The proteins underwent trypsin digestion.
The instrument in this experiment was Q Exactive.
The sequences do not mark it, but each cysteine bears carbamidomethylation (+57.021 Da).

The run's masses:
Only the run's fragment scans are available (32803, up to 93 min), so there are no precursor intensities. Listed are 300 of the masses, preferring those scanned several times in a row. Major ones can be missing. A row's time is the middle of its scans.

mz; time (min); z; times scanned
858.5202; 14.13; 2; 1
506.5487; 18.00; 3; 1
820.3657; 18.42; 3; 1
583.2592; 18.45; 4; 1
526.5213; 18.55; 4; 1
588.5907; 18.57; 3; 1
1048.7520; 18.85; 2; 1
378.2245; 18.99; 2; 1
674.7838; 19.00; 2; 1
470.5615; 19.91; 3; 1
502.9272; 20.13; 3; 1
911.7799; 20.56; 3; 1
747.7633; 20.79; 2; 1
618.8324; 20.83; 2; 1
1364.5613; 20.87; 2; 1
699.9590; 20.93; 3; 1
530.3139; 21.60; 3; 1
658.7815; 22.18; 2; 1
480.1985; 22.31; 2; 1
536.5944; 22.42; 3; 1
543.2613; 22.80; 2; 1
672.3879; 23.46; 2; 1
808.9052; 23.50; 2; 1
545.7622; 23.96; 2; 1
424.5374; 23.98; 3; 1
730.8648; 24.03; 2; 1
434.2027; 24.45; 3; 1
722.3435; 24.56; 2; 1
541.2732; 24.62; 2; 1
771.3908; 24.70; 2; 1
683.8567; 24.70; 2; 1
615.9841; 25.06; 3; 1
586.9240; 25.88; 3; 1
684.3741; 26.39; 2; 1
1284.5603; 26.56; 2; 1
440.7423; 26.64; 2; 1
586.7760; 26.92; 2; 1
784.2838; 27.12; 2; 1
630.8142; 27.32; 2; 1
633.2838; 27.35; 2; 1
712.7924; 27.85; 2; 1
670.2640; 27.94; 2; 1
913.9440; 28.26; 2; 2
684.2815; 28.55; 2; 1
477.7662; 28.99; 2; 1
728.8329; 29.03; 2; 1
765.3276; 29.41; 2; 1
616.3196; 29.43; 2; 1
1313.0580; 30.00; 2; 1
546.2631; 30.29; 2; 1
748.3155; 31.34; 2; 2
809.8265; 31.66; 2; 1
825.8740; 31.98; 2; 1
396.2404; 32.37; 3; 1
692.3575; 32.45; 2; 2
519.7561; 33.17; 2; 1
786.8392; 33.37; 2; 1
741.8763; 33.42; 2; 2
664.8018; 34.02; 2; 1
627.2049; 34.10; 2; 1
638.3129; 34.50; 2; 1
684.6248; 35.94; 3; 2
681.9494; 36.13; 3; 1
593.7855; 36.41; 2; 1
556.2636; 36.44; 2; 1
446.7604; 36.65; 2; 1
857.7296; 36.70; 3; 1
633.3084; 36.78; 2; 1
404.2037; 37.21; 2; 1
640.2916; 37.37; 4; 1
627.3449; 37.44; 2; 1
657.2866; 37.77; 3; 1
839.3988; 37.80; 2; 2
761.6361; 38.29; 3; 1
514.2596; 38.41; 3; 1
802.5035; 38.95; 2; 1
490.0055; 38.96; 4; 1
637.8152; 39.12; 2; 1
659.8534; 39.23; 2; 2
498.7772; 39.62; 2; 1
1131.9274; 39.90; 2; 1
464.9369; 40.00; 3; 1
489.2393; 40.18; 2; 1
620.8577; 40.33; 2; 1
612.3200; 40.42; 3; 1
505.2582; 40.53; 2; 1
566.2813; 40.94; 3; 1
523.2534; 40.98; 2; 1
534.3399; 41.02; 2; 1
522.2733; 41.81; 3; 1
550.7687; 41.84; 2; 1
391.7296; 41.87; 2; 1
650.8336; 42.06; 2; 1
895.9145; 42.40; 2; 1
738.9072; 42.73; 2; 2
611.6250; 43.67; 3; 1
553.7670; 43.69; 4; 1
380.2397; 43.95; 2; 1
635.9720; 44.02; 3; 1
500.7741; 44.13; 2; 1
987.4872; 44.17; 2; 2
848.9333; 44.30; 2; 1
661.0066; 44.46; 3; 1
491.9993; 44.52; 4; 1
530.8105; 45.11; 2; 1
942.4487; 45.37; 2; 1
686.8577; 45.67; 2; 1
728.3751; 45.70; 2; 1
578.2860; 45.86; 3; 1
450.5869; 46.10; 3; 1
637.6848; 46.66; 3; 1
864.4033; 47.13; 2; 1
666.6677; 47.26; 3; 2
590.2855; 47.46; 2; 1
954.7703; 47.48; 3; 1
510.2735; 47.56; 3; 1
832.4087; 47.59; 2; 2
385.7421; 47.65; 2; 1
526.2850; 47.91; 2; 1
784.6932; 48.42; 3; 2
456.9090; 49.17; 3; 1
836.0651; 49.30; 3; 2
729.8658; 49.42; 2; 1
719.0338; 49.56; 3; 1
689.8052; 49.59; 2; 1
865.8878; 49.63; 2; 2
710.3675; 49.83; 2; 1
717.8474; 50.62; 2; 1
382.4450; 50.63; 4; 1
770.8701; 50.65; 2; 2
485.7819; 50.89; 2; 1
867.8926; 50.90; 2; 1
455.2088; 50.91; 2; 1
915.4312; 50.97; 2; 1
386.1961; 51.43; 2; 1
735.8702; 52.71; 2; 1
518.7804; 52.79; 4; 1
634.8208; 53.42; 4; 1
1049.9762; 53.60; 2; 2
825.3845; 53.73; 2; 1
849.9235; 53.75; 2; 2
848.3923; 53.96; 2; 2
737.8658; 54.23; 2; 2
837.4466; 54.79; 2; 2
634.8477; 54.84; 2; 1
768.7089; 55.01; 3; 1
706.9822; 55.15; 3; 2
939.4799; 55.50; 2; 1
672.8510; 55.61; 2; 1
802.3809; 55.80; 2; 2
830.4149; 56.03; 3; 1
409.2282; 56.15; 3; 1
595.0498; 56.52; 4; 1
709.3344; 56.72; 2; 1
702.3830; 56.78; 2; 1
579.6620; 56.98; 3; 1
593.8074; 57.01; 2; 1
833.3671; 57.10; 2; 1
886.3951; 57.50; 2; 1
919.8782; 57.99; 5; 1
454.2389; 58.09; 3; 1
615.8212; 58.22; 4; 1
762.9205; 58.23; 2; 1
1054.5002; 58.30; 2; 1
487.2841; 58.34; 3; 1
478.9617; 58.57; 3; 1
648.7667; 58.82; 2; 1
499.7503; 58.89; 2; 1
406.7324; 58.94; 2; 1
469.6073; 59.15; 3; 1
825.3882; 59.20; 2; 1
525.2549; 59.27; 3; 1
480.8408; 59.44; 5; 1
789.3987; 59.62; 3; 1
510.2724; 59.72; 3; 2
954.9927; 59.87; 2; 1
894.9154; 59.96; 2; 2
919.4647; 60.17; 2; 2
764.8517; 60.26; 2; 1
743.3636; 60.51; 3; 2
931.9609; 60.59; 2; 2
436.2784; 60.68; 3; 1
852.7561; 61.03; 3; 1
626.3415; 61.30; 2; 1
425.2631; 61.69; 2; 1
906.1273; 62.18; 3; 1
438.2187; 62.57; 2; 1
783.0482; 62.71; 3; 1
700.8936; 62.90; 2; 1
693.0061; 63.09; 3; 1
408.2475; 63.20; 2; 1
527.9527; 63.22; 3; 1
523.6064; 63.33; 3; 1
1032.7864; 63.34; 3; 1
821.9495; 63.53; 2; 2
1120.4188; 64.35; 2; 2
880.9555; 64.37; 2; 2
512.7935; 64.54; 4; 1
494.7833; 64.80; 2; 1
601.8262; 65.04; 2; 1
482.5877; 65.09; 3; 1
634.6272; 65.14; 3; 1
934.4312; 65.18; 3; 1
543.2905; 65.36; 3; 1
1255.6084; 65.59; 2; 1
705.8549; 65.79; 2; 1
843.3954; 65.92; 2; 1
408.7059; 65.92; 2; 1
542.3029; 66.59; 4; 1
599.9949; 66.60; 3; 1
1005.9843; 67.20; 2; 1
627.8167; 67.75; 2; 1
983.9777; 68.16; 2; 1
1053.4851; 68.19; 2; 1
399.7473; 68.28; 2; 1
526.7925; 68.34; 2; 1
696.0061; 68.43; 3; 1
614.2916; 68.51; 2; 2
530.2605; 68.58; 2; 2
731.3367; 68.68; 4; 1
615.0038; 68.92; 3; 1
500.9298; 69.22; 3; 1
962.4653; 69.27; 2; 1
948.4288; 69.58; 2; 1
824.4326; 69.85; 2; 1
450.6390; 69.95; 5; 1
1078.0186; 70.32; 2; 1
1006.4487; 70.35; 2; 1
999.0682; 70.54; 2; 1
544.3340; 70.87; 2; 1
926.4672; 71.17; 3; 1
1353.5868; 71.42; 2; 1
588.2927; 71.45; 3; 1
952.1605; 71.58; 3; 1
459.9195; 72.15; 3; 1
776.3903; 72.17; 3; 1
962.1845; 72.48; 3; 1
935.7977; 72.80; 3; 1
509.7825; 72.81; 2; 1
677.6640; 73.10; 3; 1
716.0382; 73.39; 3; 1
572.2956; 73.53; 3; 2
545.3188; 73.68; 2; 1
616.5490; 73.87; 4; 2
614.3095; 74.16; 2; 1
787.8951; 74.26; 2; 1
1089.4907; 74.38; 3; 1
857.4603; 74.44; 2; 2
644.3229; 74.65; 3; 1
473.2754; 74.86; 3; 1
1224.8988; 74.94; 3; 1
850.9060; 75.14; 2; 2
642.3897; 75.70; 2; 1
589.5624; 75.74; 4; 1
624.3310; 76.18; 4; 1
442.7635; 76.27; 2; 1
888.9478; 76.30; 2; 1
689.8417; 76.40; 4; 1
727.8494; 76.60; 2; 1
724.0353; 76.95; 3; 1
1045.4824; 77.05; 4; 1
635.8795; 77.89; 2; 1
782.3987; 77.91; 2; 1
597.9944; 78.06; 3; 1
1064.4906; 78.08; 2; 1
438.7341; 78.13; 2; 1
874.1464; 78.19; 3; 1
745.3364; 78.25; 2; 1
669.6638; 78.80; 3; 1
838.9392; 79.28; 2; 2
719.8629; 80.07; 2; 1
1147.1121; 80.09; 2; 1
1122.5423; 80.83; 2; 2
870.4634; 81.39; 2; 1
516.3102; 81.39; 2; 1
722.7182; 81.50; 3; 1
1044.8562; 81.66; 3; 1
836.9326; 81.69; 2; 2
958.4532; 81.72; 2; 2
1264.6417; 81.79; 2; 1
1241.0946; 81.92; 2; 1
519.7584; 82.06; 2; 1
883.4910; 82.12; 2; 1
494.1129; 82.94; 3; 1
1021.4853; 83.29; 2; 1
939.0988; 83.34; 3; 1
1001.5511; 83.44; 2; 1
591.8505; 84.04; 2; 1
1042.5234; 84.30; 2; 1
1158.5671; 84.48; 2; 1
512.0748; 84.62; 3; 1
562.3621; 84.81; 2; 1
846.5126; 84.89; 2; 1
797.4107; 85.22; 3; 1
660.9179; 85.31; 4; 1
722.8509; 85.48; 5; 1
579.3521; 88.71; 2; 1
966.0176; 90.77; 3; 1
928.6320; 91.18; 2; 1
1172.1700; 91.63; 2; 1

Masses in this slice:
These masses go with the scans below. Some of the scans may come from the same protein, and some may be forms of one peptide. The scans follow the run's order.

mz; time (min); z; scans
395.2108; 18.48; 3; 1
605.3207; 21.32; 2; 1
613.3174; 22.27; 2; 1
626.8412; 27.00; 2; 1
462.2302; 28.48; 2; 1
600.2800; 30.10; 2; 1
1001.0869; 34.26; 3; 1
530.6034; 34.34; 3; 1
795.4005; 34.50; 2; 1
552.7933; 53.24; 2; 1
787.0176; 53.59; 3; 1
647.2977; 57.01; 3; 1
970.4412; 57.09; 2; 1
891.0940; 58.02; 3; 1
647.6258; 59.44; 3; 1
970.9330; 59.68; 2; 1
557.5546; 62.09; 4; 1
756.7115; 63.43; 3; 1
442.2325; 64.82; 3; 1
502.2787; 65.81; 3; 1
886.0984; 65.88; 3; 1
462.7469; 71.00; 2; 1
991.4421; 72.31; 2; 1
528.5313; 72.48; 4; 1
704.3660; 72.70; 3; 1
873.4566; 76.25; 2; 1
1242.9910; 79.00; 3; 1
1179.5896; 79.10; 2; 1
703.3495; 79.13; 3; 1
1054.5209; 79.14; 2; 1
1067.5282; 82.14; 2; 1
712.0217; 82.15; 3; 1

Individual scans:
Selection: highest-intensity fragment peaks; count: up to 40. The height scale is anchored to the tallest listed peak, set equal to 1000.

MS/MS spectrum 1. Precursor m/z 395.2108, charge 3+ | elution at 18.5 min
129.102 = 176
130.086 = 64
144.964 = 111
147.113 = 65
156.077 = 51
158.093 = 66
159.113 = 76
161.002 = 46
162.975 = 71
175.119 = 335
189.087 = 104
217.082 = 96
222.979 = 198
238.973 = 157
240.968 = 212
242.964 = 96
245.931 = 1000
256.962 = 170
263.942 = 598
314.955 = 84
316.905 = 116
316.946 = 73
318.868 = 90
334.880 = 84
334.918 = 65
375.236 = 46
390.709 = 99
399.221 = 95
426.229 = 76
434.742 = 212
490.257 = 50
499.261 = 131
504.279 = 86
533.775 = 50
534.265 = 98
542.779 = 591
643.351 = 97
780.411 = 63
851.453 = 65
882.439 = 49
Sequences that fit:
- VSEAHRETVR, very strong
Peaks accounted for: y_9^2 542.779, y_1 175.119, y_7^2 434.742, y_8^2 499.261, y_6-17^2 390.709, y_9-17^2 534.265, y_5-17 643.351, y_6^2 399.221, y_4 504.279, y_7-17^2 426.229, a_2 159.113, y_1-17 158.093, y_7-17 851.453, y_6-17 780.411, y_9-18^2 533.775, y_8-18^2 490.257, y_3 375.236

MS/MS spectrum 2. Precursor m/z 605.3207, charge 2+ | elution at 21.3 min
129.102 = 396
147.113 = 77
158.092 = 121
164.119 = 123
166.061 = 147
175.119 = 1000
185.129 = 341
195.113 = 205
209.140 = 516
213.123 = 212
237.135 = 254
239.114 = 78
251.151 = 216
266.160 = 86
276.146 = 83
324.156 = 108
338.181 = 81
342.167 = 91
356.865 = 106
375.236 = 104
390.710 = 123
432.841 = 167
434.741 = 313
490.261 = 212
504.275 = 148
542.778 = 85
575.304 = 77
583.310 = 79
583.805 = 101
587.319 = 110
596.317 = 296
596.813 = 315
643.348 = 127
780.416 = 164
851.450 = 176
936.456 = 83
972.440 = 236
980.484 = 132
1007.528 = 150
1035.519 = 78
Against scan 1, the neutral mass is about 26.02 Da heavier. The peaks in common include scan 1's y_1, y_3, y_4, y_7^2 and y_9^2.
Sequences that fit:
- (+26)-VSEAHRETVR, strong
Peaks accounted for: y_1 175.119, a_2 185.129, precursor-17^2 596.813, y_7^2 434.741, precursor-18^2 596.317, b_2 213.123, y_8-18^2 490.261, b_2-18 195.113, y_7-17 851.450, y_6-17 780.416, a_9 1007.528, y_4 504.275, y_8-17 980.484, y_5-17 643.348, y_6-17^2 390.710, y_1-17 158.092, b_3-18 324.156, y_3 375.236, b_3 342.167, y_9^2 542.778, b_8 936.456, b_9 1035.519

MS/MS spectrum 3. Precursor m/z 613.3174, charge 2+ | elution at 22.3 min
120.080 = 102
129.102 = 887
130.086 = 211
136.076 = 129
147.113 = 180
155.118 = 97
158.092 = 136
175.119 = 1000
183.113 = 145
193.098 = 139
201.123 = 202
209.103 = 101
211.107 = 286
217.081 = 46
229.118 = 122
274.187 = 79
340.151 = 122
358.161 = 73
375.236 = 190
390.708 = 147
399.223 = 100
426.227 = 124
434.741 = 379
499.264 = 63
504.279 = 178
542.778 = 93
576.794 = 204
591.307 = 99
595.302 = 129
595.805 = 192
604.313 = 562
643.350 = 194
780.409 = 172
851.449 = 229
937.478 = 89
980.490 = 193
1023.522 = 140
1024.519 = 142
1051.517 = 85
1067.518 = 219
Against scan 1, this peptide measures about 42.01 Da heavier. Recurring here: that scan's y_1, y_3, y_4, y_6^2, y_7^2, y_8^2 and y_9^2.
Sequences that fit:
- (ac)-VSEAHRETVR, strong
Peaks accounted for: y_1 175.119, precursor-18^2 604.313, y_7^2 434.741, b_2-18 211.107, y_7-17 851.449, y_9-17 1067.518, a_2 201.123, y_5-17 643.350, y_8-17 980.490, y_3 375.236, y_4 504.279, y_6-17 780.409, y_6-17^2 390.708, a_9 isotope 1024.519, a_9 1023.522, y_1-17 158.092, y_7-17^2 426.227, b_2 229.118, b_3-18 340.151, internal-AH 209.103, y_6^2 399.223, y_9^2 542.778, b_9 1051.517, y_2 274.187, b_3 358.161, y_8^2 499.264, internal-SE 217.081

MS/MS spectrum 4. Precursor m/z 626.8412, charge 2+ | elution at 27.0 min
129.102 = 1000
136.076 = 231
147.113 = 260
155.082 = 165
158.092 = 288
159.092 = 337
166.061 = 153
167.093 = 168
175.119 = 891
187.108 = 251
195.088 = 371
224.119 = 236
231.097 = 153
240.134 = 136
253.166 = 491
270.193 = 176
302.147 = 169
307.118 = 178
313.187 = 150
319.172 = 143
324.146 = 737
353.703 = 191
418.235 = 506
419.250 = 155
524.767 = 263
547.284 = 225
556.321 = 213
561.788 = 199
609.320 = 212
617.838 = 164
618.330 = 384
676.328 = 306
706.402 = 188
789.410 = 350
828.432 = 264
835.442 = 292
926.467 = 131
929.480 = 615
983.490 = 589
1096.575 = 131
Sequences that fit:
- LRGHLEEVGSR, very strong
Peaks accounted for: y_1 175.119, y_9 983.490, b_2-17 253.166, precursor-17^2 618.330, internal-GH 195.088, y_7 789.410, y_6 676.328, b_7 835.442, y_1-17 158.092, y_5 547.284, y_10-17^2 561.788, b_6^2 353.703, b_6 706.402, b_2 270.193, y_3-17 302.147, internal-GH-28 167.093, precursor-18^2 617.838, y_3 319.172, y_8 926.467

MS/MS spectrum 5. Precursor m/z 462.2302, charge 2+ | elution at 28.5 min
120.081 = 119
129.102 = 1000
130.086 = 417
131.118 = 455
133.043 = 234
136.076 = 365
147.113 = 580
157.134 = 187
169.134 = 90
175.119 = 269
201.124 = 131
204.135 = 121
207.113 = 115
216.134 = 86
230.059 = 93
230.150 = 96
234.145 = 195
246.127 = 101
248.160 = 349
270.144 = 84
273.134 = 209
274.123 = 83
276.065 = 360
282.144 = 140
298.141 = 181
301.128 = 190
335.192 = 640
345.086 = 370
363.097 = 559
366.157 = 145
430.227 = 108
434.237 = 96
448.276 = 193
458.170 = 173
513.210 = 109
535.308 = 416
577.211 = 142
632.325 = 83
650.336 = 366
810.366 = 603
Sequences that fit:
- ICDSLSTK, very strong
Peaks accounted for: y_1-18 129.102, y_3 335.192, y_7 810.366, y_1 147.113, internal-CDS 363.097, y_1-17 130.086, y_5 535.308, internal-CDS-18 345.086, y_6 650.336, y_2 248.160, imm C(cam) 133.043, y_4 448.276, b_4-18 458.170, a_2 246.127, y_2-18 230.150, b_2 274.123, y_6-18 632.325

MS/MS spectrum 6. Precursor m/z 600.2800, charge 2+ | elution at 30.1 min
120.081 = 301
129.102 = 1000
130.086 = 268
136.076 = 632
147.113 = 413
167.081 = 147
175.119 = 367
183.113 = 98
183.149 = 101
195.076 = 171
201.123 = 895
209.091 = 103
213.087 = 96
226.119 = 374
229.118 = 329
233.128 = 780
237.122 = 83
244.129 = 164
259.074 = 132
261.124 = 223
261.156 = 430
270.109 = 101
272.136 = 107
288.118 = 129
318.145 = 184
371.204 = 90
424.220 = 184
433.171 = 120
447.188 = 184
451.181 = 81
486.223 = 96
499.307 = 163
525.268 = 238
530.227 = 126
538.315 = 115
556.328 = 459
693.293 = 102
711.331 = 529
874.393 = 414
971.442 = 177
Sequences that fit:
- VEPYGETYNK, very strong
Peaks accounted for: y_1-18 129.102, a_2 201.123, internal-PY-28 233.128, imm Y 136.076, y_6 711.331, y_2 261.156, y_7 874.393, y_1 147.113, b_2 229.118, y_1-17 130.086, y_4 525.268, internal-PY 261.124, internal-PYG 318.145, internal-EPYG 447.188, y_3 424.220, y_8 971.442, y_2-17 244.129, internal-GET 288.118, internal-GET-18 270.109, y_8^2 486.223, internal-YGET 451.181

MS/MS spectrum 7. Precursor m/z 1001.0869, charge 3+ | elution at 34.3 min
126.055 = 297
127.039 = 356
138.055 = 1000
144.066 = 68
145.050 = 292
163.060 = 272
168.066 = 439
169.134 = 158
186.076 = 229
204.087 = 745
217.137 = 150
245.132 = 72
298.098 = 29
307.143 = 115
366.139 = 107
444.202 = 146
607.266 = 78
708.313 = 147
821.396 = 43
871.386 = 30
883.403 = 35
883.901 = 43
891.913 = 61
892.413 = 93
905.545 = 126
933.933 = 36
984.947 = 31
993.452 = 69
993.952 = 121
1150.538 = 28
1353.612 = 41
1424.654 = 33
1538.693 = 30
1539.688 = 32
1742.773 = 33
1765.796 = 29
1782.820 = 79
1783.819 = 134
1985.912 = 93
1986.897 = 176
Sequences that fit:
- LMSTEASQN(HexNAc2Hex5)ITYHCK picked at isotope +2, strong
Peaks accounted for: HexNAc fragment oxonium 138.055, HexNAc oxonium 204.087, HexNAc-2H2O oxonium 168.066, HexNAc-H2O oxonium 186.076, a_2 217.137, y_5 708.313, y_3 444.202, Y0 isotope 1783.819, Y1^2 isotope 993.952, y_2 307.143, HexHexNAc oxonium 366.139, Y0^2 isotope 892.413, Y0 1782.820, y_4 607.266, b_2 245.132, Y1^2 993.452, HexNAc fragment oxonium 144.066, Y0^2 891.913, y_6 821.396, y_13 isotope 1539.688, y_13 1538.693, internal-HC 298.098, y_9 1150.538

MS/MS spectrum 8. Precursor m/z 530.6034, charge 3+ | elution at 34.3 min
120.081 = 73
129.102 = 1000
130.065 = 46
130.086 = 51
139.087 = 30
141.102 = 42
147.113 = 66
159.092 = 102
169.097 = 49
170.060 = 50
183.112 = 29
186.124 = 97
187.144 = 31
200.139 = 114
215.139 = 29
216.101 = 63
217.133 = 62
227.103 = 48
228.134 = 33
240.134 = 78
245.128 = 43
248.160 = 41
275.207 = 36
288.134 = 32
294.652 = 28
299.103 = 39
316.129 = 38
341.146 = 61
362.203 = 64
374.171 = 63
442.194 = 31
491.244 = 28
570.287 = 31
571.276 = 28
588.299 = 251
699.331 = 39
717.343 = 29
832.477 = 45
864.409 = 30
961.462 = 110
Sequences that fit:
- GKWEKPFEPENTK, very strong
Peaks accounted for: y_1-18 129.102, y_5 588.299, y_8 961.462, imm W 159.092, b_2 186.124, imm F 120.081, y_1 147.113, y_3 362.203, internal-PFE 374.171, internal-PEN 341.146, y_1-17 130.086, b_2-17 169.097, y_2 248.160, y_6-18 699.331, internal-PENT 442.194, y_5-18 570.287, y_7 864.409, y_6 717.343, y_5^2 294.652, y_4 491.244, y_5-17 571.276

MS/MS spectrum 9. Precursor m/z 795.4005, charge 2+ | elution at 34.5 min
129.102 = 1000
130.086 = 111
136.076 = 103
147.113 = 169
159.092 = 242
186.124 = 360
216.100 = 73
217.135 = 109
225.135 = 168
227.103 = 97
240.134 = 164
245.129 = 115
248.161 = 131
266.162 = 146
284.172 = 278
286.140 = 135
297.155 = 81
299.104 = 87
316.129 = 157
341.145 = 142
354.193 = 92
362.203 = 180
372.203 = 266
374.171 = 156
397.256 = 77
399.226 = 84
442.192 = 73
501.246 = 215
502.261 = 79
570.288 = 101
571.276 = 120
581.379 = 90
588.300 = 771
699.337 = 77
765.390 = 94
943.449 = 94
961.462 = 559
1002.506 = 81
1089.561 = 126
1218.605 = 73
The same neutral mass as scan 8, at another charge and at about the same time. The peaks in common include that scan's b_2, y_1, y_2, y_3, y_5 and y_8.
Sequences that fit:
- GKWEKPFEPENTK, very strong
Peaks accounted for: y_1-18 129.102, y_5 588.300, y_8 961.462, b_2 186.124, b_3 372.203, imm W 159.092, b_4 501.246, y_3 362.203, y_1 147.113, internal-WE 316.129, internal-PFE 374.171, internal-PEN 341.145, y_2 248.161, y_9 1089.561, y_5-17 571.276, internal-PF 245.129, y_1-17 130.086, internal-PF-28 217.135, y_5-18 570.288, internal-EP 227.103, y_8-18 943.449, b_3-18 354.193, b_8 1002.506, y_6-18 699.337, y_10 1218.605, internal-PENT 442.192, internal-NT 216.100

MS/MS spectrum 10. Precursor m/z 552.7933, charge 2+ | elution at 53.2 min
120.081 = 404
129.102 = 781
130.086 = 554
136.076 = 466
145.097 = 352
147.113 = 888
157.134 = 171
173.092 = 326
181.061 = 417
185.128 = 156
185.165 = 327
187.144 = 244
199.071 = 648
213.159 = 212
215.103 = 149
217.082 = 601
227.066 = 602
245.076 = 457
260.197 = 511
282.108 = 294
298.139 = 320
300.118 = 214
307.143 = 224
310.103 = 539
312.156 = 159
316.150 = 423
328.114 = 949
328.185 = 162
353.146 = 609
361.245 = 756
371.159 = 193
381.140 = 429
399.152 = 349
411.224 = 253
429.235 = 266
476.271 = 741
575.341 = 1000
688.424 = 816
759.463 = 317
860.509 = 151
Sequences that fit:
- EDTALVDTLK, very strong
Peaks accounted for: y_5 575.341, b_3-18 328.114, y_1 147.113, y_6 688.424, y_1-18 129.102, y_3 361.245, y_4 476.271, b_2-18 227.066, a_2 217.082, y_1-17 130.086, y_2 260.197, b_2 245.076, internal-VDT 316.150, internal-TA-28 145.097, b_4-18 399.152, internal-LV-28 185.165, internal-TA 173.092, internal-VDT-18 298.139, y_7 759.463, internal-LVDT 429.235, internal-LV 213.159, internal-AL-28 157.134, internal-LVD 328.185, internal-AL 185.128, y_8 860.509, internal-VD 215.103

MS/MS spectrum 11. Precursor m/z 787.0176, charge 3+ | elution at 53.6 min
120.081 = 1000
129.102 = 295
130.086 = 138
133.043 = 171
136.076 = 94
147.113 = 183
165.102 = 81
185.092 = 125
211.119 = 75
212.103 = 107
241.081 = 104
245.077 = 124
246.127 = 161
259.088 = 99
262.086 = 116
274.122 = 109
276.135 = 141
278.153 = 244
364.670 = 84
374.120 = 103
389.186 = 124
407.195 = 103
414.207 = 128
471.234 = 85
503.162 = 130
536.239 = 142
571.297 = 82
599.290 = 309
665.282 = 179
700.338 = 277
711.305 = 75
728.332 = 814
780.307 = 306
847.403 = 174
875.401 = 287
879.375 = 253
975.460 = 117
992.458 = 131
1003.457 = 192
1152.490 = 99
Sequences that fit:
- ARGEGQEFQTTCLVDEEEMK picked at isotope +2, very strong
Peaks accounted for: imm F 120.081, b_7 728.332, b_6 599.290, y_6 780.307, y_1-18 129.102, b_8 875.401, a_7 700.338, y_7 879.375, y_2 278.153, b_9 1003.457, y_1 147.113, y_5 665.282, a_8 847.403, imm C(cam) 133.043, internal-CL-28 246.127, y_4 536.239, internal-FQ 276.135, y_1-17 130.086, y_8 992.458, internal-DEEE 503.162, b_4 414.207, internal-DE 245.077, y_3-18 389.186, a_9 975.460, internal-TC 262.086, internal-CL 274.122, internal-DEE 374.120, y_3 407.195, y_9 1152.490, b_5 471.234, b_7^2 364.670, a_6 571.297, b_7-17 711.305, b_2-17 211.119

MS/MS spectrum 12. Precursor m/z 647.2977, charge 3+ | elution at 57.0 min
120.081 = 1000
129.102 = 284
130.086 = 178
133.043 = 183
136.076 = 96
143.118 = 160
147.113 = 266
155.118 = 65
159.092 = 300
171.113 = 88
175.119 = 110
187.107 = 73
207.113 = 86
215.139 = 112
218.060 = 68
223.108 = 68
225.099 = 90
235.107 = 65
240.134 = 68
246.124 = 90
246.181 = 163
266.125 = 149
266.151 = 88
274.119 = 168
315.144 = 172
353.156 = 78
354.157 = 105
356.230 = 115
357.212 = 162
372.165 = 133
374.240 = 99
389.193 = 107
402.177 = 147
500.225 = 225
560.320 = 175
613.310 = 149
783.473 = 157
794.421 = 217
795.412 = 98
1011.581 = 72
Sequences that fit:
- FSHQLNSDGCFSWQVK, very strong
Peaks accounted for: imm F 120.081, imm W 159.092, y_1-18 129.102, y_1 147.113, b_4 500.225, y_6 794.421, imm C(cam) 133.043, y_1-17 130.086, y_4 560.320, internal-WQ 315.144, internal-SW 274.119, y_2 246.181, y_3-17 357.212, internal-HQ 266.125, b_5 613.310, internal-SWQ 402.177, b_3 372.165, y_3-18 356.230, b_3-18 354.157, y_3 374.240, internal-SW-28 246.124, internal-SH 225.099, a_2 207.113, internal-SHQ 353.156, internal-GC 218.060, b_2 235.107

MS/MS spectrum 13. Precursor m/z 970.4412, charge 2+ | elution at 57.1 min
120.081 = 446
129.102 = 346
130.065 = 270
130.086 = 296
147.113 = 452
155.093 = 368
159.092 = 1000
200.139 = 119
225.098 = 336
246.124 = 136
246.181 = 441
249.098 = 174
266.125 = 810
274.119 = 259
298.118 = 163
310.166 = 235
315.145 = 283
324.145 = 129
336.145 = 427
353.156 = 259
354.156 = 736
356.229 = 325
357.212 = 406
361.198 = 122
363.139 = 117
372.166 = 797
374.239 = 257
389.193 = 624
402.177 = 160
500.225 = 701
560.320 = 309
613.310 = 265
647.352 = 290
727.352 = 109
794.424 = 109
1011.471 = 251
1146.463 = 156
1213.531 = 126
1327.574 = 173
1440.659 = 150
The same neutral mass as scan 12, in a different charge state and at about the same time. The peaks in common include scan 12's b_3, b_4, b_5, y_1, y_2, y_3, y_4 and y_6.
Sequences that fit:
- FSHQLNSDGCFSWQVK, very strong
Peaks accounted for: imm W 159.092, internal-HQ 266.125, b_3 372.166, b_3-18 354.156, b_4 500.225, y_1 147.113, imm F 120.081, y_2 246.181, y_3-17 357.212, y_1-18 129.102, internal-SH 225.098, y_3-18 356.229, y_4 560.320, y_1-17 130.086, y_5 647.352, internal-WQ 315.145, b_5 613.310, internal-SHQ 353.156, internal-SW 274.119, y_3 374.239, y_8 1011.471, y_11 1327.574, internal-SWQ 402.177, b_10 1146.463, y_12 1440.659, internal-SW-28 246.124, y_10 1213.531, y_6 794.424, b_6 727.352

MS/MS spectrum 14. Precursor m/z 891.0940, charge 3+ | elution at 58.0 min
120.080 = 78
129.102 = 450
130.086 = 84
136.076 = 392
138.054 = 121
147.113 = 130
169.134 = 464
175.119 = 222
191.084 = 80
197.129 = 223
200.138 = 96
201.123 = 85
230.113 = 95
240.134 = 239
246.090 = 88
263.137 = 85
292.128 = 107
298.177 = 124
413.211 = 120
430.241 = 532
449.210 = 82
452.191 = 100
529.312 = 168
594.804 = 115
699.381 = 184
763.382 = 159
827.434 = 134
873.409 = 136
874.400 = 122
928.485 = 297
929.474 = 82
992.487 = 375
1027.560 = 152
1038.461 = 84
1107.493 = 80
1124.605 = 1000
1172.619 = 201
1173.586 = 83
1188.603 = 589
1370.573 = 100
Sequences that fit:
- EKLSDSSYQSMNIPVTQSM(ox)VPSAR, strong
Peaks accounted for: y_11-64 1124.605, y_11 1188.603, y_4 430.241, internal-PV-28 169.134, imm Y 136.076, y_9 992.487, y_9-64 928.485, b_2-18 240.134, internal-PV 197.129, y_1 175.119, y_7-64 699.381, y_5 529.312, y_7 763.382, y_10-64 1027.560, y_8-18 873.409, y_8-64 827.434, internal-PVT 298.177, y_8-17 874.400, y_4-17 413.211, y_11^2 594.804, internal-YQ 292.128, b_12 1370.573, internal-TQ 230.113, internal-MN 246.090, internal-LS 201.123, b_9 1038.461, y_20^2 1107.493

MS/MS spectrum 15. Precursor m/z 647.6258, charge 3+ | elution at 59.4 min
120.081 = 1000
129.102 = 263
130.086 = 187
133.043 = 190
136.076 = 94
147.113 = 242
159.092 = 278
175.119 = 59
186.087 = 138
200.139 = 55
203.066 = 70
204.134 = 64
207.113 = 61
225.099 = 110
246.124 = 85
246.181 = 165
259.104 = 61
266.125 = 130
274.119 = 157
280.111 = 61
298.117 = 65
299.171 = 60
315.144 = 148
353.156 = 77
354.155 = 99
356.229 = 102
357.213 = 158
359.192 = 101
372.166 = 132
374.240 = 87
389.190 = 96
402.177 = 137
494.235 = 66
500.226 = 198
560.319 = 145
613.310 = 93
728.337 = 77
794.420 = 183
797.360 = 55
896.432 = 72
Relative to scan 12, the neutral mass is about 0.98 Da heavier. The peaks in common include that scan's b_3, b_4, b_5, y_1, y_2, y_3, y_4 and y_6.
Sequences that fit:
- FSHQLN(deam)SDGCFSWQVK, very strong
Peaks accounted for: imm F 120.081, imm W 159.092, y_1-18 129.102, y_1 147.113, b_4 500.226, imm C(cam) 133.043, y_1-17 130.086, y_6 794.420, y_2 246.181, y_3-17 357.213, internal-SW 274.119, internal-WQ 315.144, y_4 560.319, internal-SWQ 402.177, b_3 372.166, internal-HQ 266.125, internal-SH 225.099, y_3-18 356.229, b_3-18 354.155, b_5 613.310, y_3 374.240, internal-SW-28 246.124, internal-SHQ 353.156, b_6 728.337, internal-N(deam)S 203.066, internal-HQLN(deam) 494.235, a_2 207.113, b_7-18 797.360

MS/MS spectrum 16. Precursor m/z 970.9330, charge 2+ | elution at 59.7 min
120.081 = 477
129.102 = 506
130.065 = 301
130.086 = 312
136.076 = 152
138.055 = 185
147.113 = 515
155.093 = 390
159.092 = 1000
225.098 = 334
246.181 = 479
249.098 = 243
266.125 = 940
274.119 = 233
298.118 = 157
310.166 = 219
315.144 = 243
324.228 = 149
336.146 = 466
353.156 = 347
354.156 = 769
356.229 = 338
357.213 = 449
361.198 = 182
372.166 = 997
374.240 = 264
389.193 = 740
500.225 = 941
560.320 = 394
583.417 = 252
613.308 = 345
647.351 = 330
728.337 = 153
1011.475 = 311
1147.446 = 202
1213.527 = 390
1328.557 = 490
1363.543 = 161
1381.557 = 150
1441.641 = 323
Same neutral mass as scan 15, at another charge and at about the same time. The peaks in common include scan 15's b_3, b_4, b_5, b_6, y_1, y_2, y_3 and y_4.
Sequences that fit:
- FSHQLN(deam)SDGCFSWQVK, very strong
Peaks accounted for: imm W 159.092, b_3 372.166, b_4 500.225, internal-HQ 266.125, b_3-18 354.156, y_1 147.113, y_1-18 129.102, y_11 1328.557, y_2 246.181, imm F 120.081, y_3-17 357.213, y_4 560.320, y_10 1213.527, internal-SHQ 353.156, b_5 613.308, y_3-18 356.229, internal-SH 225.098, y_5 647.351, y_12 1441.641, y_1-17 130.086, y_8 1011.475, y_3 374.240, internal-WQ 315.144, internal-SW 274.119, b_10 1147.446, b_12-18 1363.543, b_6 728.337, b_12 1381.557

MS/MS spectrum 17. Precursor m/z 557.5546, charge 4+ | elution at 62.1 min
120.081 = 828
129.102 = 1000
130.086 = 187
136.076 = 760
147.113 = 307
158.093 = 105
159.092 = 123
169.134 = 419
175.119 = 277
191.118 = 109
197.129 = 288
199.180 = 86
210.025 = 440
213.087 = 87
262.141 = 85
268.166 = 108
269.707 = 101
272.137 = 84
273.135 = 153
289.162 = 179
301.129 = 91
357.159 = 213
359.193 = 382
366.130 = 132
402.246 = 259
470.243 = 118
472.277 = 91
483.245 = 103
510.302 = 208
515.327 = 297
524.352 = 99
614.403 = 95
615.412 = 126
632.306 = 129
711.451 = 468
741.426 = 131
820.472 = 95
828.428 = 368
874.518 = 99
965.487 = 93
Sequences that fit:
- LKKPVAFSDYIHPVCLPDK, strong
Peaks accounted for: y_1-18 129.102, imm F 120.081, imm Y 136.076, y_3 359.193, y_7 828.428, y_1 147.113, internal-PVC 357.159, y_1-17 130.086, internal-SDY 366.130, y_5 632.306, internal-PVCL 470.243, internal-PVA 268.166, y_8^2 483.245, y_8 965.487, y_4 472.277, y_2 262.141

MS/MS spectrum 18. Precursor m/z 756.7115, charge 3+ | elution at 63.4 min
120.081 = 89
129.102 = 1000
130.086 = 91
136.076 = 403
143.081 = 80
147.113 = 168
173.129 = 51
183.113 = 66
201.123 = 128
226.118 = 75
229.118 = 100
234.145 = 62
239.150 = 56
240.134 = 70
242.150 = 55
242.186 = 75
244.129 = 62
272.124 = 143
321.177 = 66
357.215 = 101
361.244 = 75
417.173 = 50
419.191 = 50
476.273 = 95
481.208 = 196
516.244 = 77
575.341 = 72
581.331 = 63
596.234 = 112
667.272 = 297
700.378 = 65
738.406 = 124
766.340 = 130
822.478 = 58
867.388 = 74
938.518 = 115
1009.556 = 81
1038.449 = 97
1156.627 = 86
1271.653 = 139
Sequences that fit:
- QKLLDLQVEYGNTVADCSSK, strong
Peaks accounted for: y_1-18 129.102, imm Y 136.076, y_6 667.272, y_4 481.208, y_1 147.113, y_7 766.340, internal-TV 201.123, y_5 596.234, internal-LD 229.118, y_10 1038.449, y_1-17 130.086, b_2-18^2 120.081, internal-KL 242.186, y_8 867.388, b_2-17 240.134, internal-TV-18 183.113, y_3 321.177, b_5-17 581.331, y_2 234.145, b_7-17 822.478, b_2-18 239.150, internal-LQ 242.150, internal-TV-28 173.129

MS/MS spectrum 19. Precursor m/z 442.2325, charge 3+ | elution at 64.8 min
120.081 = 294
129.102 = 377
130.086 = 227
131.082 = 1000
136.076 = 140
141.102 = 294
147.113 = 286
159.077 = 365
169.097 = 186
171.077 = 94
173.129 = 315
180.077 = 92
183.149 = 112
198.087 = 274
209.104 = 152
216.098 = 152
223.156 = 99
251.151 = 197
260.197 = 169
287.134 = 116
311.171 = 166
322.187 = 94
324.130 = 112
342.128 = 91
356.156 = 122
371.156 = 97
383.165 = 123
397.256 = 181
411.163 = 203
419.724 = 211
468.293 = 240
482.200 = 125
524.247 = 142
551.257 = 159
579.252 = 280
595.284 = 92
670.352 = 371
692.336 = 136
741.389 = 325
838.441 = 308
Sequences that fit:
- SAQSLPASDAHLK, very strong
Peaks accounted for: a_2 131.082, y_1-18 129.102, y_6 670.352, b_2 159.077, y_7 741.389, y_8 838.441, internal-PA-28 141.102, y_1 147.113, internal-PASDAH 579.252, internal-QS-18 198.087, y_4 468.293, y_1-17 130.086, y_8^2 419.724, internal-SDAH 411.163, internal-HL 251.151, internal-PA 169.097, y_3 397.256, y_2 260.197, internal-AH 209.104, internal-QS 216.098, b_11-18^2 524.247, b_4-18 356.156, b_3 287.134, internal-DAH 324.130, internal-HL-28 223.156, internal-PASD 371.156, internal-AHL 322.187

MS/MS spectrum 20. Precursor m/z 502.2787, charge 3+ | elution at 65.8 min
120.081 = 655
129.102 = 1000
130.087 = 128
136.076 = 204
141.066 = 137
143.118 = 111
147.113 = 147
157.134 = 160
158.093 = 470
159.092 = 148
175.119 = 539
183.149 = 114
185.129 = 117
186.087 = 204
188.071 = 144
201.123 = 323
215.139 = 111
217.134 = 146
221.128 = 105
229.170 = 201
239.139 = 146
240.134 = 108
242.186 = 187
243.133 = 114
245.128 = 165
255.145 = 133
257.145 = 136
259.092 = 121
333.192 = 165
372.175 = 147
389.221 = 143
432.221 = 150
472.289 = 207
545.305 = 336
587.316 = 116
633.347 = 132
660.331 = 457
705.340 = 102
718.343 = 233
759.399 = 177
Sequences that fit:
- KLM(ox)PFIVDLQER, very strong
Peaks accounted for: imm F 120.081, y_1 175.119, y_1-17 158.093, y_5 660.331, y_4 545.305, b_2 242.186, y_6 759.399, y_3 432.221, b_3 389.221, b_5 633.347

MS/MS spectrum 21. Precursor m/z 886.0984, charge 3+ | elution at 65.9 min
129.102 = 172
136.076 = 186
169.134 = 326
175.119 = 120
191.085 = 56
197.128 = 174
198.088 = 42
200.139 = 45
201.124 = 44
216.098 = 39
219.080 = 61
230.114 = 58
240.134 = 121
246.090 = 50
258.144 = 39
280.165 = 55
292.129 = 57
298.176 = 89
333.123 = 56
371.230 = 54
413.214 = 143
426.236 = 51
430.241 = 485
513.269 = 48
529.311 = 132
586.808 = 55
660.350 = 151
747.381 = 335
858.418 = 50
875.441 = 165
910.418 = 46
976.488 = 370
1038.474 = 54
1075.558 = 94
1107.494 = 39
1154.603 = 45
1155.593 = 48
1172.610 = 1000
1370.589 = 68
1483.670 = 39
Sequences that fit:
- EKLSDSSYQSMNIPVTQSMVPSAR picked at isotope +1, very strong
Peaks accounted for: y_11 1172.610, y_4 430.241, y_9 976.488, y_7 747.381, internal-PV-28 169.134, imm Y 136.076, internal-PV 197.128, y_8 875.441, y_6 660.350, y_4-17 413.214, y_5 529.311, b_2-18 240.134, y_1 175.119, y_10 1075.558, internal-PVT 298.176, b_12 1370.589, internal-SM 219.080, internal-TQ 230.114, internal-YQ 292.129, internal-SM-28 191.085, internal-SMN 333.123, y_11^2 586.808, internal-PVT-18 280.165, b_3 371.230, b_9 1038.474, internal-PVTQ 426.236, internal-MN 246.090, y_8-17 858.418, internal-PVTQS 513.269, y_11-17 1155.593, b_8 910.418, y_11-18 1154.603, internal-LS 201.124, internal-QS-18 198.088, b_2 258.144, internal-QS 216.098, b_13 1483.670, b_10-18 1107.494

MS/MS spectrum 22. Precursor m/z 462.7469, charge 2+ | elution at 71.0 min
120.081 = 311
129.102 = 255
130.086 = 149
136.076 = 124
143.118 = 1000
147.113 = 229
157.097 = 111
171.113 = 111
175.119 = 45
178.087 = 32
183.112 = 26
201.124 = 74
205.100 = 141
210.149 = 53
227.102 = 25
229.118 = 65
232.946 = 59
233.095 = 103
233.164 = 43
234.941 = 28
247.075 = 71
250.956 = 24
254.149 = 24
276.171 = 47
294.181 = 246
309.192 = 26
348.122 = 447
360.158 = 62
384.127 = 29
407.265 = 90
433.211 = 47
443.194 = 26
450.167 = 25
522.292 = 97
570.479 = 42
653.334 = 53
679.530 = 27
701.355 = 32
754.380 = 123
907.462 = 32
Sequences that fit:
- GITMDLFK, very strong
Peaks accounted for: a_2 143.118, internal-TMD 348.122, imm F 120.081, y_1-18 129.102, y_2 294.181, y_1 147.113, y_1-17 130.086, internal-TM-28 205.100, y_6 754.380, b_2 171.113, internal-TM 233.095, y_4 522.292, y_3 407.265, internal-DL-28 201.124, internal-MD 247.075, internal-DL 229.118, internal-MDL 360.158, y_5 653.334, y_2-18 276.171, b_3-18 254.149

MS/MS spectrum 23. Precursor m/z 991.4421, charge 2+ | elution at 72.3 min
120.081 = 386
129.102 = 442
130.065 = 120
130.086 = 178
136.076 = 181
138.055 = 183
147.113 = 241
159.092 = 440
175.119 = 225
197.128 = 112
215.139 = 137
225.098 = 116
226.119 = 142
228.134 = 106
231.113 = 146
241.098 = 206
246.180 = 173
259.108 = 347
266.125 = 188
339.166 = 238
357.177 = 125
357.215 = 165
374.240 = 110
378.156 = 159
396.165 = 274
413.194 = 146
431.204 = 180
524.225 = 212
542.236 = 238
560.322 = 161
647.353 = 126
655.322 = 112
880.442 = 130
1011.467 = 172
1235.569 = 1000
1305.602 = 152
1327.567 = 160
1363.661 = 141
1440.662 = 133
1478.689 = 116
Relative to scan 12, the neutral mass is about 42.00 Da heavier. The peaks in common include scan 12's y_1, y_2, y_3 and y_4. Shifted by that mass: that scan's b_4 to 542.236, b_5 to 655.322.
Sequences that fit:
- (ac)-FSHQLNSDGCFSWQVK, moderate
Peaks accounted for: y_1-18 129.102, imm W 159.092, imm F 120.081, b_2-18 259.108, b_3-18 396.165, y_1 147.113, b_4 542.236, b_4-18 524.225, internal-HQ 266.125, y_1-17 130.086, y_2 246.180, y_8 1011.467, y_3-17 357.215, y_4 560.322, y_11 1327.567, y_12 1440.662, y_5 647.353, internal-SH 225.098, b_5 655.322, y_3 374.240, internal-LN 228.134

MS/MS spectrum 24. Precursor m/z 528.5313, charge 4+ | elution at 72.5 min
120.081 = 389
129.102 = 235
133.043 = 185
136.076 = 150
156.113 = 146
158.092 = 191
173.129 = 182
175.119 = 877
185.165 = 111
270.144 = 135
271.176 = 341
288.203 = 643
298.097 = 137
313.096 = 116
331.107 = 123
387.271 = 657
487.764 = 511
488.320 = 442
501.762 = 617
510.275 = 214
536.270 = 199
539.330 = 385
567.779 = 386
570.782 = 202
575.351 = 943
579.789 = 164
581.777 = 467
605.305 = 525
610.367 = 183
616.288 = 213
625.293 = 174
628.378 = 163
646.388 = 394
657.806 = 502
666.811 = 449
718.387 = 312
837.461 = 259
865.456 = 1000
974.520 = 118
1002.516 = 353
Sequences that fit:
- LGRYDLFHCSTLASTVLR picked at isotope +2, very strong
Peaks accounted for: b_7 865.456, y_5 575.351, y_1 175.119, y_3 387.271, y_2 288.203, b_8^2 501.762, b_5 605.305, b_9^2 581.777, b_11-18^2 666.811, y_4 488.320, y_6 646.388, imm F 120.081, b_8 1002.516, y_2-17 271.176, b_6 718.387, a_7 837.461, b_10-18^2 616.288, y_1-17 158.092, imm C(cam) 133.043, b_10^2 625.293, y_6-18 628.378, imm Y 136.076, internal-HC 298.097, a_8 974.520

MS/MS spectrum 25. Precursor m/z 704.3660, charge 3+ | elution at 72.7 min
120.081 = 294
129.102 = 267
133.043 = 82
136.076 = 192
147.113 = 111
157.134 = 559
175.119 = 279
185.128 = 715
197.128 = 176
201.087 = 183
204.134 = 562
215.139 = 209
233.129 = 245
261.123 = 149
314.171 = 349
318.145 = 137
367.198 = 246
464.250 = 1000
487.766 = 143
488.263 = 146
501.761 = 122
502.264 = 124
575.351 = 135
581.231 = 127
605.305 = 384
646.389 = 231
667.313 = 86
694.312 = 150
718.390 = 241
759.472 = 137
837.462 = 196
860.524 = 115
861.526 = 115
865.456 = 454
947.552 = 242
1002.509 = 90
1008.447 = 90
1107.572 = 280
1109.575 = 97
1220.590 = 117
Sequences that fit:
- LGRYDLFHCSTLASTVLR picked at isotope +2, strong
Peaks accounted for: b_7 865.456, b_5 605.305, imm F 120.081, y_1 175.119, y_9 947.552, b_6 718.390, y_6 646.389, a_7 837.462, imm Y 136.076, y_7 759.472, y_5 575.351, b_8^2 isotope 502.264, b_8^2 501.761, y_8 isotope 861.526, y_8 860.524, b_8 1002.509, imm C(cam) 133.043

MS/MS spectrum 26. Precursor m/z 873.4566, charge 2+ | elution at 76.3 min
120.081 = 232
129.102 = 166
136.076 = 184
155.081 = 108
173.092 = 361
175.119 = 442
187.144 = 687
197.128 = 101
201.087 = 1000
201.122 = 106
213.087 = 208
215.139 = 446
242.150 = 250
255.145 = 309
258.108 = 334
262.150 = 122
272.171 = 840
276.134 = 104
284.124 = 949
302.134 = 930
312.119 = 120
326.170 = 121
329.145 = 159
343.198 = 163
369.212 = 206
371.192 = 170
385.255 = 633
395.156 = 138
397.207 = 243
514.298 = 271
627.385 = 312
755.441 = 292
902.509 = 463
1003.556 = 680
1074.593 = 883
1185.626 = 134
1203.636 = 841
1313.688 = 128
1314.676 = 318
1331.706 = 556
Sequences that fit:
- AETLQEATFQLELPR, very strong
Peaks accounted for: b_2 201.087, b_3-18 284.124, b_3 302.134, y_9 1074.593, y_10 1203.636, y_2 272.171, internal-TL-28 187.144, y_8 1003.556, y_3 385.255, y_11 1331.706, y_7 902.509, internal-TL 215.139, y_1 175.119, a_2 173.092, internal-QE 258.108, y_11-17 1314.676, y_5 627.385, y_2-17 255.145, y_6 755.441, y_4 514.298, internal-LQ 242.150, b_4-18 397.207, imm F 120.081, internal-LQE 371.192, internal-TLQ 343.198, internal-QEA 329.145, y_10-18 1185.626, y_11-18 1313.688, internal-FQ 276.134, internal-TL-18 197.128

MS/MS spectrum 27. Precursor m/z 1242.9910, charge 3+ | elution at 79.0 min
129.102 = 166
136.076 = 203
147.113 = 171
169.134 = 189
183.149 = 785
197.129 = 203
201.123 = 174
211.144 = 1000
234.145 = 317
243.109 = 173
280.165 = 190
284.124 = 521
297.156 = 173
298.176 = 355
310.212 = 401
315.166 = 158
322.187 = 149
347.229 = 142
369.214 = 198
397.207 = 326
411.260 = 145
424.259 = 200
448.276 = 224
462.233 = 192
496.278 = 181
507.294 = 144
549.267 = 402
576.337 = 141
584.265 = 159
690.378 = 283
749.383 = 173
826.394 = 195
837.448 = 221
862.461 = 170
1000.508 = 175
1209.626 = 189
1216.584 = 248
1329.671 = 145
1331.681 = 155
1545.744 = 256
Sequences that fit:
- DAPIVNTVVTPLSPPTNLHLEANPDTGVLTVSWEK picked at isotope +2, strong
Peaks accounted for: b_3 284.124, y_4 549.267, internal-PIV 310.212, internal-VTP 298.176, b_4 397.207, internal-PIVN 424.259, a_4 369.214, y_3 462.233, internal-VTP-18 280.165, y_22^2 1209.626, b_5 496.278, y_6 749.383, internal-VNT-18 297.156, y_1 147.113, y_7 862.461, y_1-18 129.102, internal-VNT 315.166, y_12 1331.681, internal-VTPL 411.260

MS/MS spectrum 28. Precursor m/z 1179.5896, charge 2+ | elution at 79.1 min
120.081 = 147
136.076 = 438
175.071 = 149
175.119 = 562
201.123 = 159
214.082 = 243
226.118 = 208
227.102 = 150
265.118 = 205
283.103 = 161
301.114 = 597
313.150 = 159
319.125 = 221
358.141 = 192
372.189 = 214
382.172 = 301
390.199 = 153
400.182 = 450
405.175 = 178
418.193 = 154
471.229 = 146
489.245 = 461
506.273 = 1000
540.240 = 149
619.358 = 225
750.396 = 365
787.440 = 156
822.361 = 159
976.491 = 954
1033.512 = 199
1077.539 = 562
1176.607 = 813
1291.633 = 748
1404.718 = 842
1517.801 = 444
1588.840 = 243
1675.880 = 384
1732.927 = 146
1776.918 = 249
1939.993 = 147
Sequences that fit:
- SSGSVYTSAIIDVTPEMLPSFR picked at isotope +1, very strong
Peaks accounted for: y_4 506.273, y_8 976.491, y_12 1404.718, y_10 1176.607, y_11 1291.633, b_4-18 301.114, y_9 1077.539, y_1 175.119, y_4-17 489.245, b_5-18 400.182, y_13 1517.801, imm Y 136.076, y_15 1675.880, y_6 750.396, y_16 1776.918, b_3-18 214.082, y_14 1588.840, y_5 619.358, b_4 319.125, internal-YT 265.118, internal-PEM 358.141, internal-VT 201.123, b_9-18 822.361, b_5 418.193, a_5 390.199, internal-PE 227.102, b_2 175.071, imm F 120.081, y_17 1939.993, internal-PEML 471.229

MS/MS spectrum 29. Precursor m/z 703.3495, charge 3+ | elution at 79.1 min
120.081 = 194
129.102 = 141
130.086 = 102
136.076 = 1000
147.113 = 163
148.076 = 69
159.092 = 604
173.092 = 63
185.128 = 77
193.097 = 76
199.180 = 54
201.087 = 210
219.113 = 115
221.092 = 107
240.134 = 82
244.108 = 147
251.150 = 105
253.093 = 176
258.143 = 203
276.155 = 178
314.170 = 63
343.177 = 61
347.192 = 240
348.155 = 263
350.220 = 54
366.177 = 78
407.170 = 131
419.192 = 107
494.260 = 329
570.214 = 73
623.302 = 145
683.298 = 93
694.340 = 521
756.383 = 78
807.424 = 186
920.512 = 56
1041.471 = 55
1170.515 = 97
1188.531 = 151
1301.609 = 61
Sequences that fit:
- YGWVLHDTSELIAEFAEK, very strong
Peaks accounted for: imm Y 136.076, imm W 159.092, y_6 694.340, y_4 494.260, internal-AEF 348.155, y_3 347.192, internal-AE 201.087, y_2-18 258.143, imm F 120.081, y_7 807.424, y_2 276.155, internal-HD 253.093, y_1 147.113, b_10 1188.531, internal-GW 244.108, y_5 623.302, y_1-18 129.102, b_3 407.170, internal-FA 219.113, internal-AEFA 419.192, b_2 221.092, internal-LH 251.150, y_1-17 130.086, b_10-18 1170.515, internal-LHD 366.177, b_6 756.383, internal-IA 185.128, a_2 193.097, internal-AE-28 173.092, internal-IAE 314.170, b_11 1301.609, internal-GWV 343.177, y_8 920.512, b_9-18 1041.471, internal-VLH 350.220

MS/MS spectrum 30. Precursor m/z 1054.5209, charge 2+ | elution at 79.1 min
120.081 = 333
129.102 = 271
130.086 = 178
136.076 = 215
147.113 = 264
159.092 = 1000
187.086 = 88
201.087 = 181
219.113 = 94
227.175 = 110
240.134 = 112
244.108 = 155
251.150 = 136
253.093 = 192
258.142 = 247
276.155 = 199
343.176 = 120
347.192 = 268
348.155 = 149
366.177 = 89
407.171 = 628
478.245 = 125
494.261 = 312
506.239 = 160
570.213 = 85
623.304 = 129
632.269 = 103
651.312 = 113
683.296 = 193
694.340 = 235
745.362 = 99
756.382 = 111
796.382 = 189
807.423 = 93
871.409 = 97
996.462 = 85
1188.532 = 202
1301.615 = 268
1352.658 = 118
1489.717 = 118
The same neutral mass as scan 29, at another charge and at about the same time. Shared peaks include scan 29's b_11, y_1, y_2, y_3, y_4, y_5, y_6 and y_7.
Sequences that fit:
- YGWVLHDTSELIAEFAEK, very strong
Peaks accounted for: imm W 159.092, b_3 407.171, imm F 120.081, y_4 494.261, y_1-18 129.102, y_3 347.192, b_11 1301.615, y_1 147.113, y_2-18 258.142, y_6 694.340, imm Y 136.076, b_10 1188.532, y_2 276.155, internal-HD 253.093, internal-AE 201.087, y_1-17 130.086, b_4 506.239, internal-GW 244.108, internal-AEF 348.155, internal-LH 251.150, y_5 623.304, a_4 478.245, internal-GWV 343.176, y_13 1489.717, y_12 1352.658, b_11^2 651.312, b_6 756.382, internal-LI 227.175, y_13^2 745.362, b_7 871.409, internal-FA 219.113, y_7 807.423, internal-LHD 366.177

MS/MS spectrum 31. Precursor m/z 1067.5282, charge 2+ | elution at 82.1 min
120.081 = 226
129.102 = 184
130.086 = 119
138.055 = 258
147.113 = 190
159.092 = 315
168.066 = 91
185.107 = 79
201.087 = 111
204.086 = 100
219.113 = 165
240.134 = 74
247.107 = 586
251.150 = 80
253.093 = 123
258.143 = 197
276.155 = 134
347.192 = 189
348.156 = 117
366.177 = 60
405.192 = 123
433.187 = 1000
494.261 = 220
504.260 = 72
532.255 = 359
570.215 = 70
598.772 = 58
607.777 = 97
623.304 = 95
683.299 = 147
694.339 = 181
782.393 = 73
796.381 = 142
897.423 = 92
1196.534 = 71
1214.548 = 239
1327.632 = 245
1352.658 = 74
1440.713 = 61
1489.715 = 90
Against scan 30, the neutral mass is about 26.01 Da heavier. Recurring here: scan 30's y_1, y_2, y_3, y_4, y_5, y_6, y_12 and y_13. Moved by the same mass: that scan's b_3 to 433.187, b_4 to 532.255, b_6 to 782.393, b_7 to 897.423, b_10 to 1214.548.
Sequences that fit:
- (+26)-YGWVLHDTSELIAEFAEK, strong
Peaks accounted for: b_3 433.187, b_2 247.107, b_4 532.255, imm W 159.092, b_11 1327.632, b_10 1214.548, imm F 120.081, y_4 494.261, y_2-18 258.143, y_1 147.113, y_3 347.192, y_1-18 129.102, y_6 694.339, a_2 219.113, y_2 276.155, internal-HD 253.093, a_3 405.192, y_1-17 130.086, internal-AEF 348.156, internal-AE 201.087, b_10^2 607.777, y_5 623.304, b_7 897.423, y_13 1489.715, internal-LH 251.150, y_12 1352.658, b_6 782.393, a_4 504.260, b_10-18 1196.534, b_12 1440.713, internal-LHD 366.177, b_10-18^2 598.772

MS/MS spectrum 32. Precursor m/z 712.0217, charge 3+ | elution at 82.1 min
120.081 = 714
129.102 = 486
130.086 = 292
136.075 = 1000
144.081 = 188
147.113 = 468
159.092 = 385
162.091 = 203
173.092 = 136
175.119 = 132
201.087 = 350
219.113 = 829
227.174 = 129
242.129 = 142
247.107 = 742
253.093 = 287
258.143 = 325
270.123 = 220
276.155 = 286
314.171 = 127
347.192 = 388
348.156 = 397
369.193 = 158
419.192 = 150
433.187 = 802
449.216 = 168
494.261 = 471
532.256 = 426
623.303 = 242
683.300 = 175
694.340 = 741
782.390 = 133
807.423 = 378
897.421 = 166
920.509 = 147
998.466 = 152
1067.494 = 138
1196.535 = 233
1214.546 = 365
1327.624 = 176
The same neutral mass as scan 31, at another charge and at about the same time. Shared peaks include that scan's b_10, b_11, y_1, y_2, y_3, y_4, y_5 and y_6.
Sequences that fit:
- (+26)-YGWVLHDTSELIAEFAEK, strong
Peaks accounted for: imm Y 136.075, a_2 219.113, b_3 433.187, b_2 247.107, y_6 694.340, imm F 120.081, y_1-18 129.102, y_4 494.261, y_1 147.113, b_4 532.256, internal-AEF 348.156, y_3 347.192, imm W 159.092, y_7 807.423, b_10 1214.546, internal-AE 201.087, y_2-18 258.143, y_1-17 130.086, internal-HD 253.093, y_2 276.155, y_5 623.303, b_10-18 1196.535, a_1 162.091, b_11 1327.624, b_7^2 449.216, b_7 897.421, b_8 998.466, internal-AEFA 419.192, y_8 920.509, b_9-18 1067.494, internal-AE-28 173.092, internal-LI 227.174, internal-IAE 314.171

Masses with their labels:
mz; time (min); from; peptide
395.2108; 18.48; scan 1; VSEAHRETVR
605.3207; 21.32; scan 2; (+26)-VSEAHRETVR
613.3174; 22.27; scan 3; (ac)-VSEAHRETVR
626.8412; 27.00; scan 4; LRGHLEEVGSR
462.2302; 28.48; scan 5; ICDSLSTK
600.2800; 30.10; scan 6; VEPYGETYNK
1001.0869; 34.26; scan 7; LMSTEASQN(HexNAc2Hex5)ITYHCK picked at isotope +2
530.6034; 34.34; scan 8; GKWEKPFEPENTK
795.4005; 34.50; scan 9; GKWEKPFEPENTK
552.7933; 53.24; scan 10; EDTALVDTLK
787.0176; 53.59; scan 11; ARGEGQEFQTTCLVDEEEMK picked at isotope +2
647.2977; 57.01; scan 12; FSHQLNSDGCFSWQVK
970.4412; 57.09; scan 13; FSHQLNSDGCFSWQVK
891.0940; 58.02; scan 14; EKLSDSSYQSMNIPVTQSM(ox)VPSAR
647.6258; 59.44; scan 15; FSHQLN(deam)SDGCFSWQVK
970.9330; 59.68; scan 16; FSHQLN(deam)SDGCFSWQVK
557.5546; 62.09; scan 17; LKKPVAFSDYIHPVCLPDK
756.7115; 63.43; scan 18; QKLLDLQVEYGNTVADCSSK
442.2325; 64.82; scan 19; SAQSLPASDAHLK
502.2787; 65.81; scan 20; KLM(ox)PFIVDLQER
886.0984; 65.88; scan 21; EKLSDSSYQSMNIPVTQSMVPSAR picked at isotope +1
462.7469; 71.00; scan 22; GITMDLFK
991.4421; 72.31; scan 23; (ac)-FSHQLNSDGCFSWQVK (uncertain)
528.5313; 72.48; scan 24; LGRYDLFHCSTLASTVLR picked at isotope +2
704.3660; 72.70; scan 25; LGRYDLFHCSTLASTVLR picked at isotope +2
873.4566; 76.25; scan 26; AETLQEATFQLELPR
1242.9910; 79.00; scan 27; DAPIVNTVVTPLSPPTNLHLEANPDTGVLTVSWEK picked at isotope +2
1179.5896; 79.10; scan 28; SSGSVYTSAIIDVTPEMLPSFR picked at isotope +1
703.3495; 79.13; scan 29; YGWVLHDTSELIAEFAEK
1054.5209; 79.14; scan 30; YGWVLHDTSELIAEFAEK
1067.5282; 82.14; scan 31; (+26)-YGWVLHDTSELIAEFAEK
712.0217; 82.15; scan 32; (+26)-YGWVLHDTSELIAEFAEK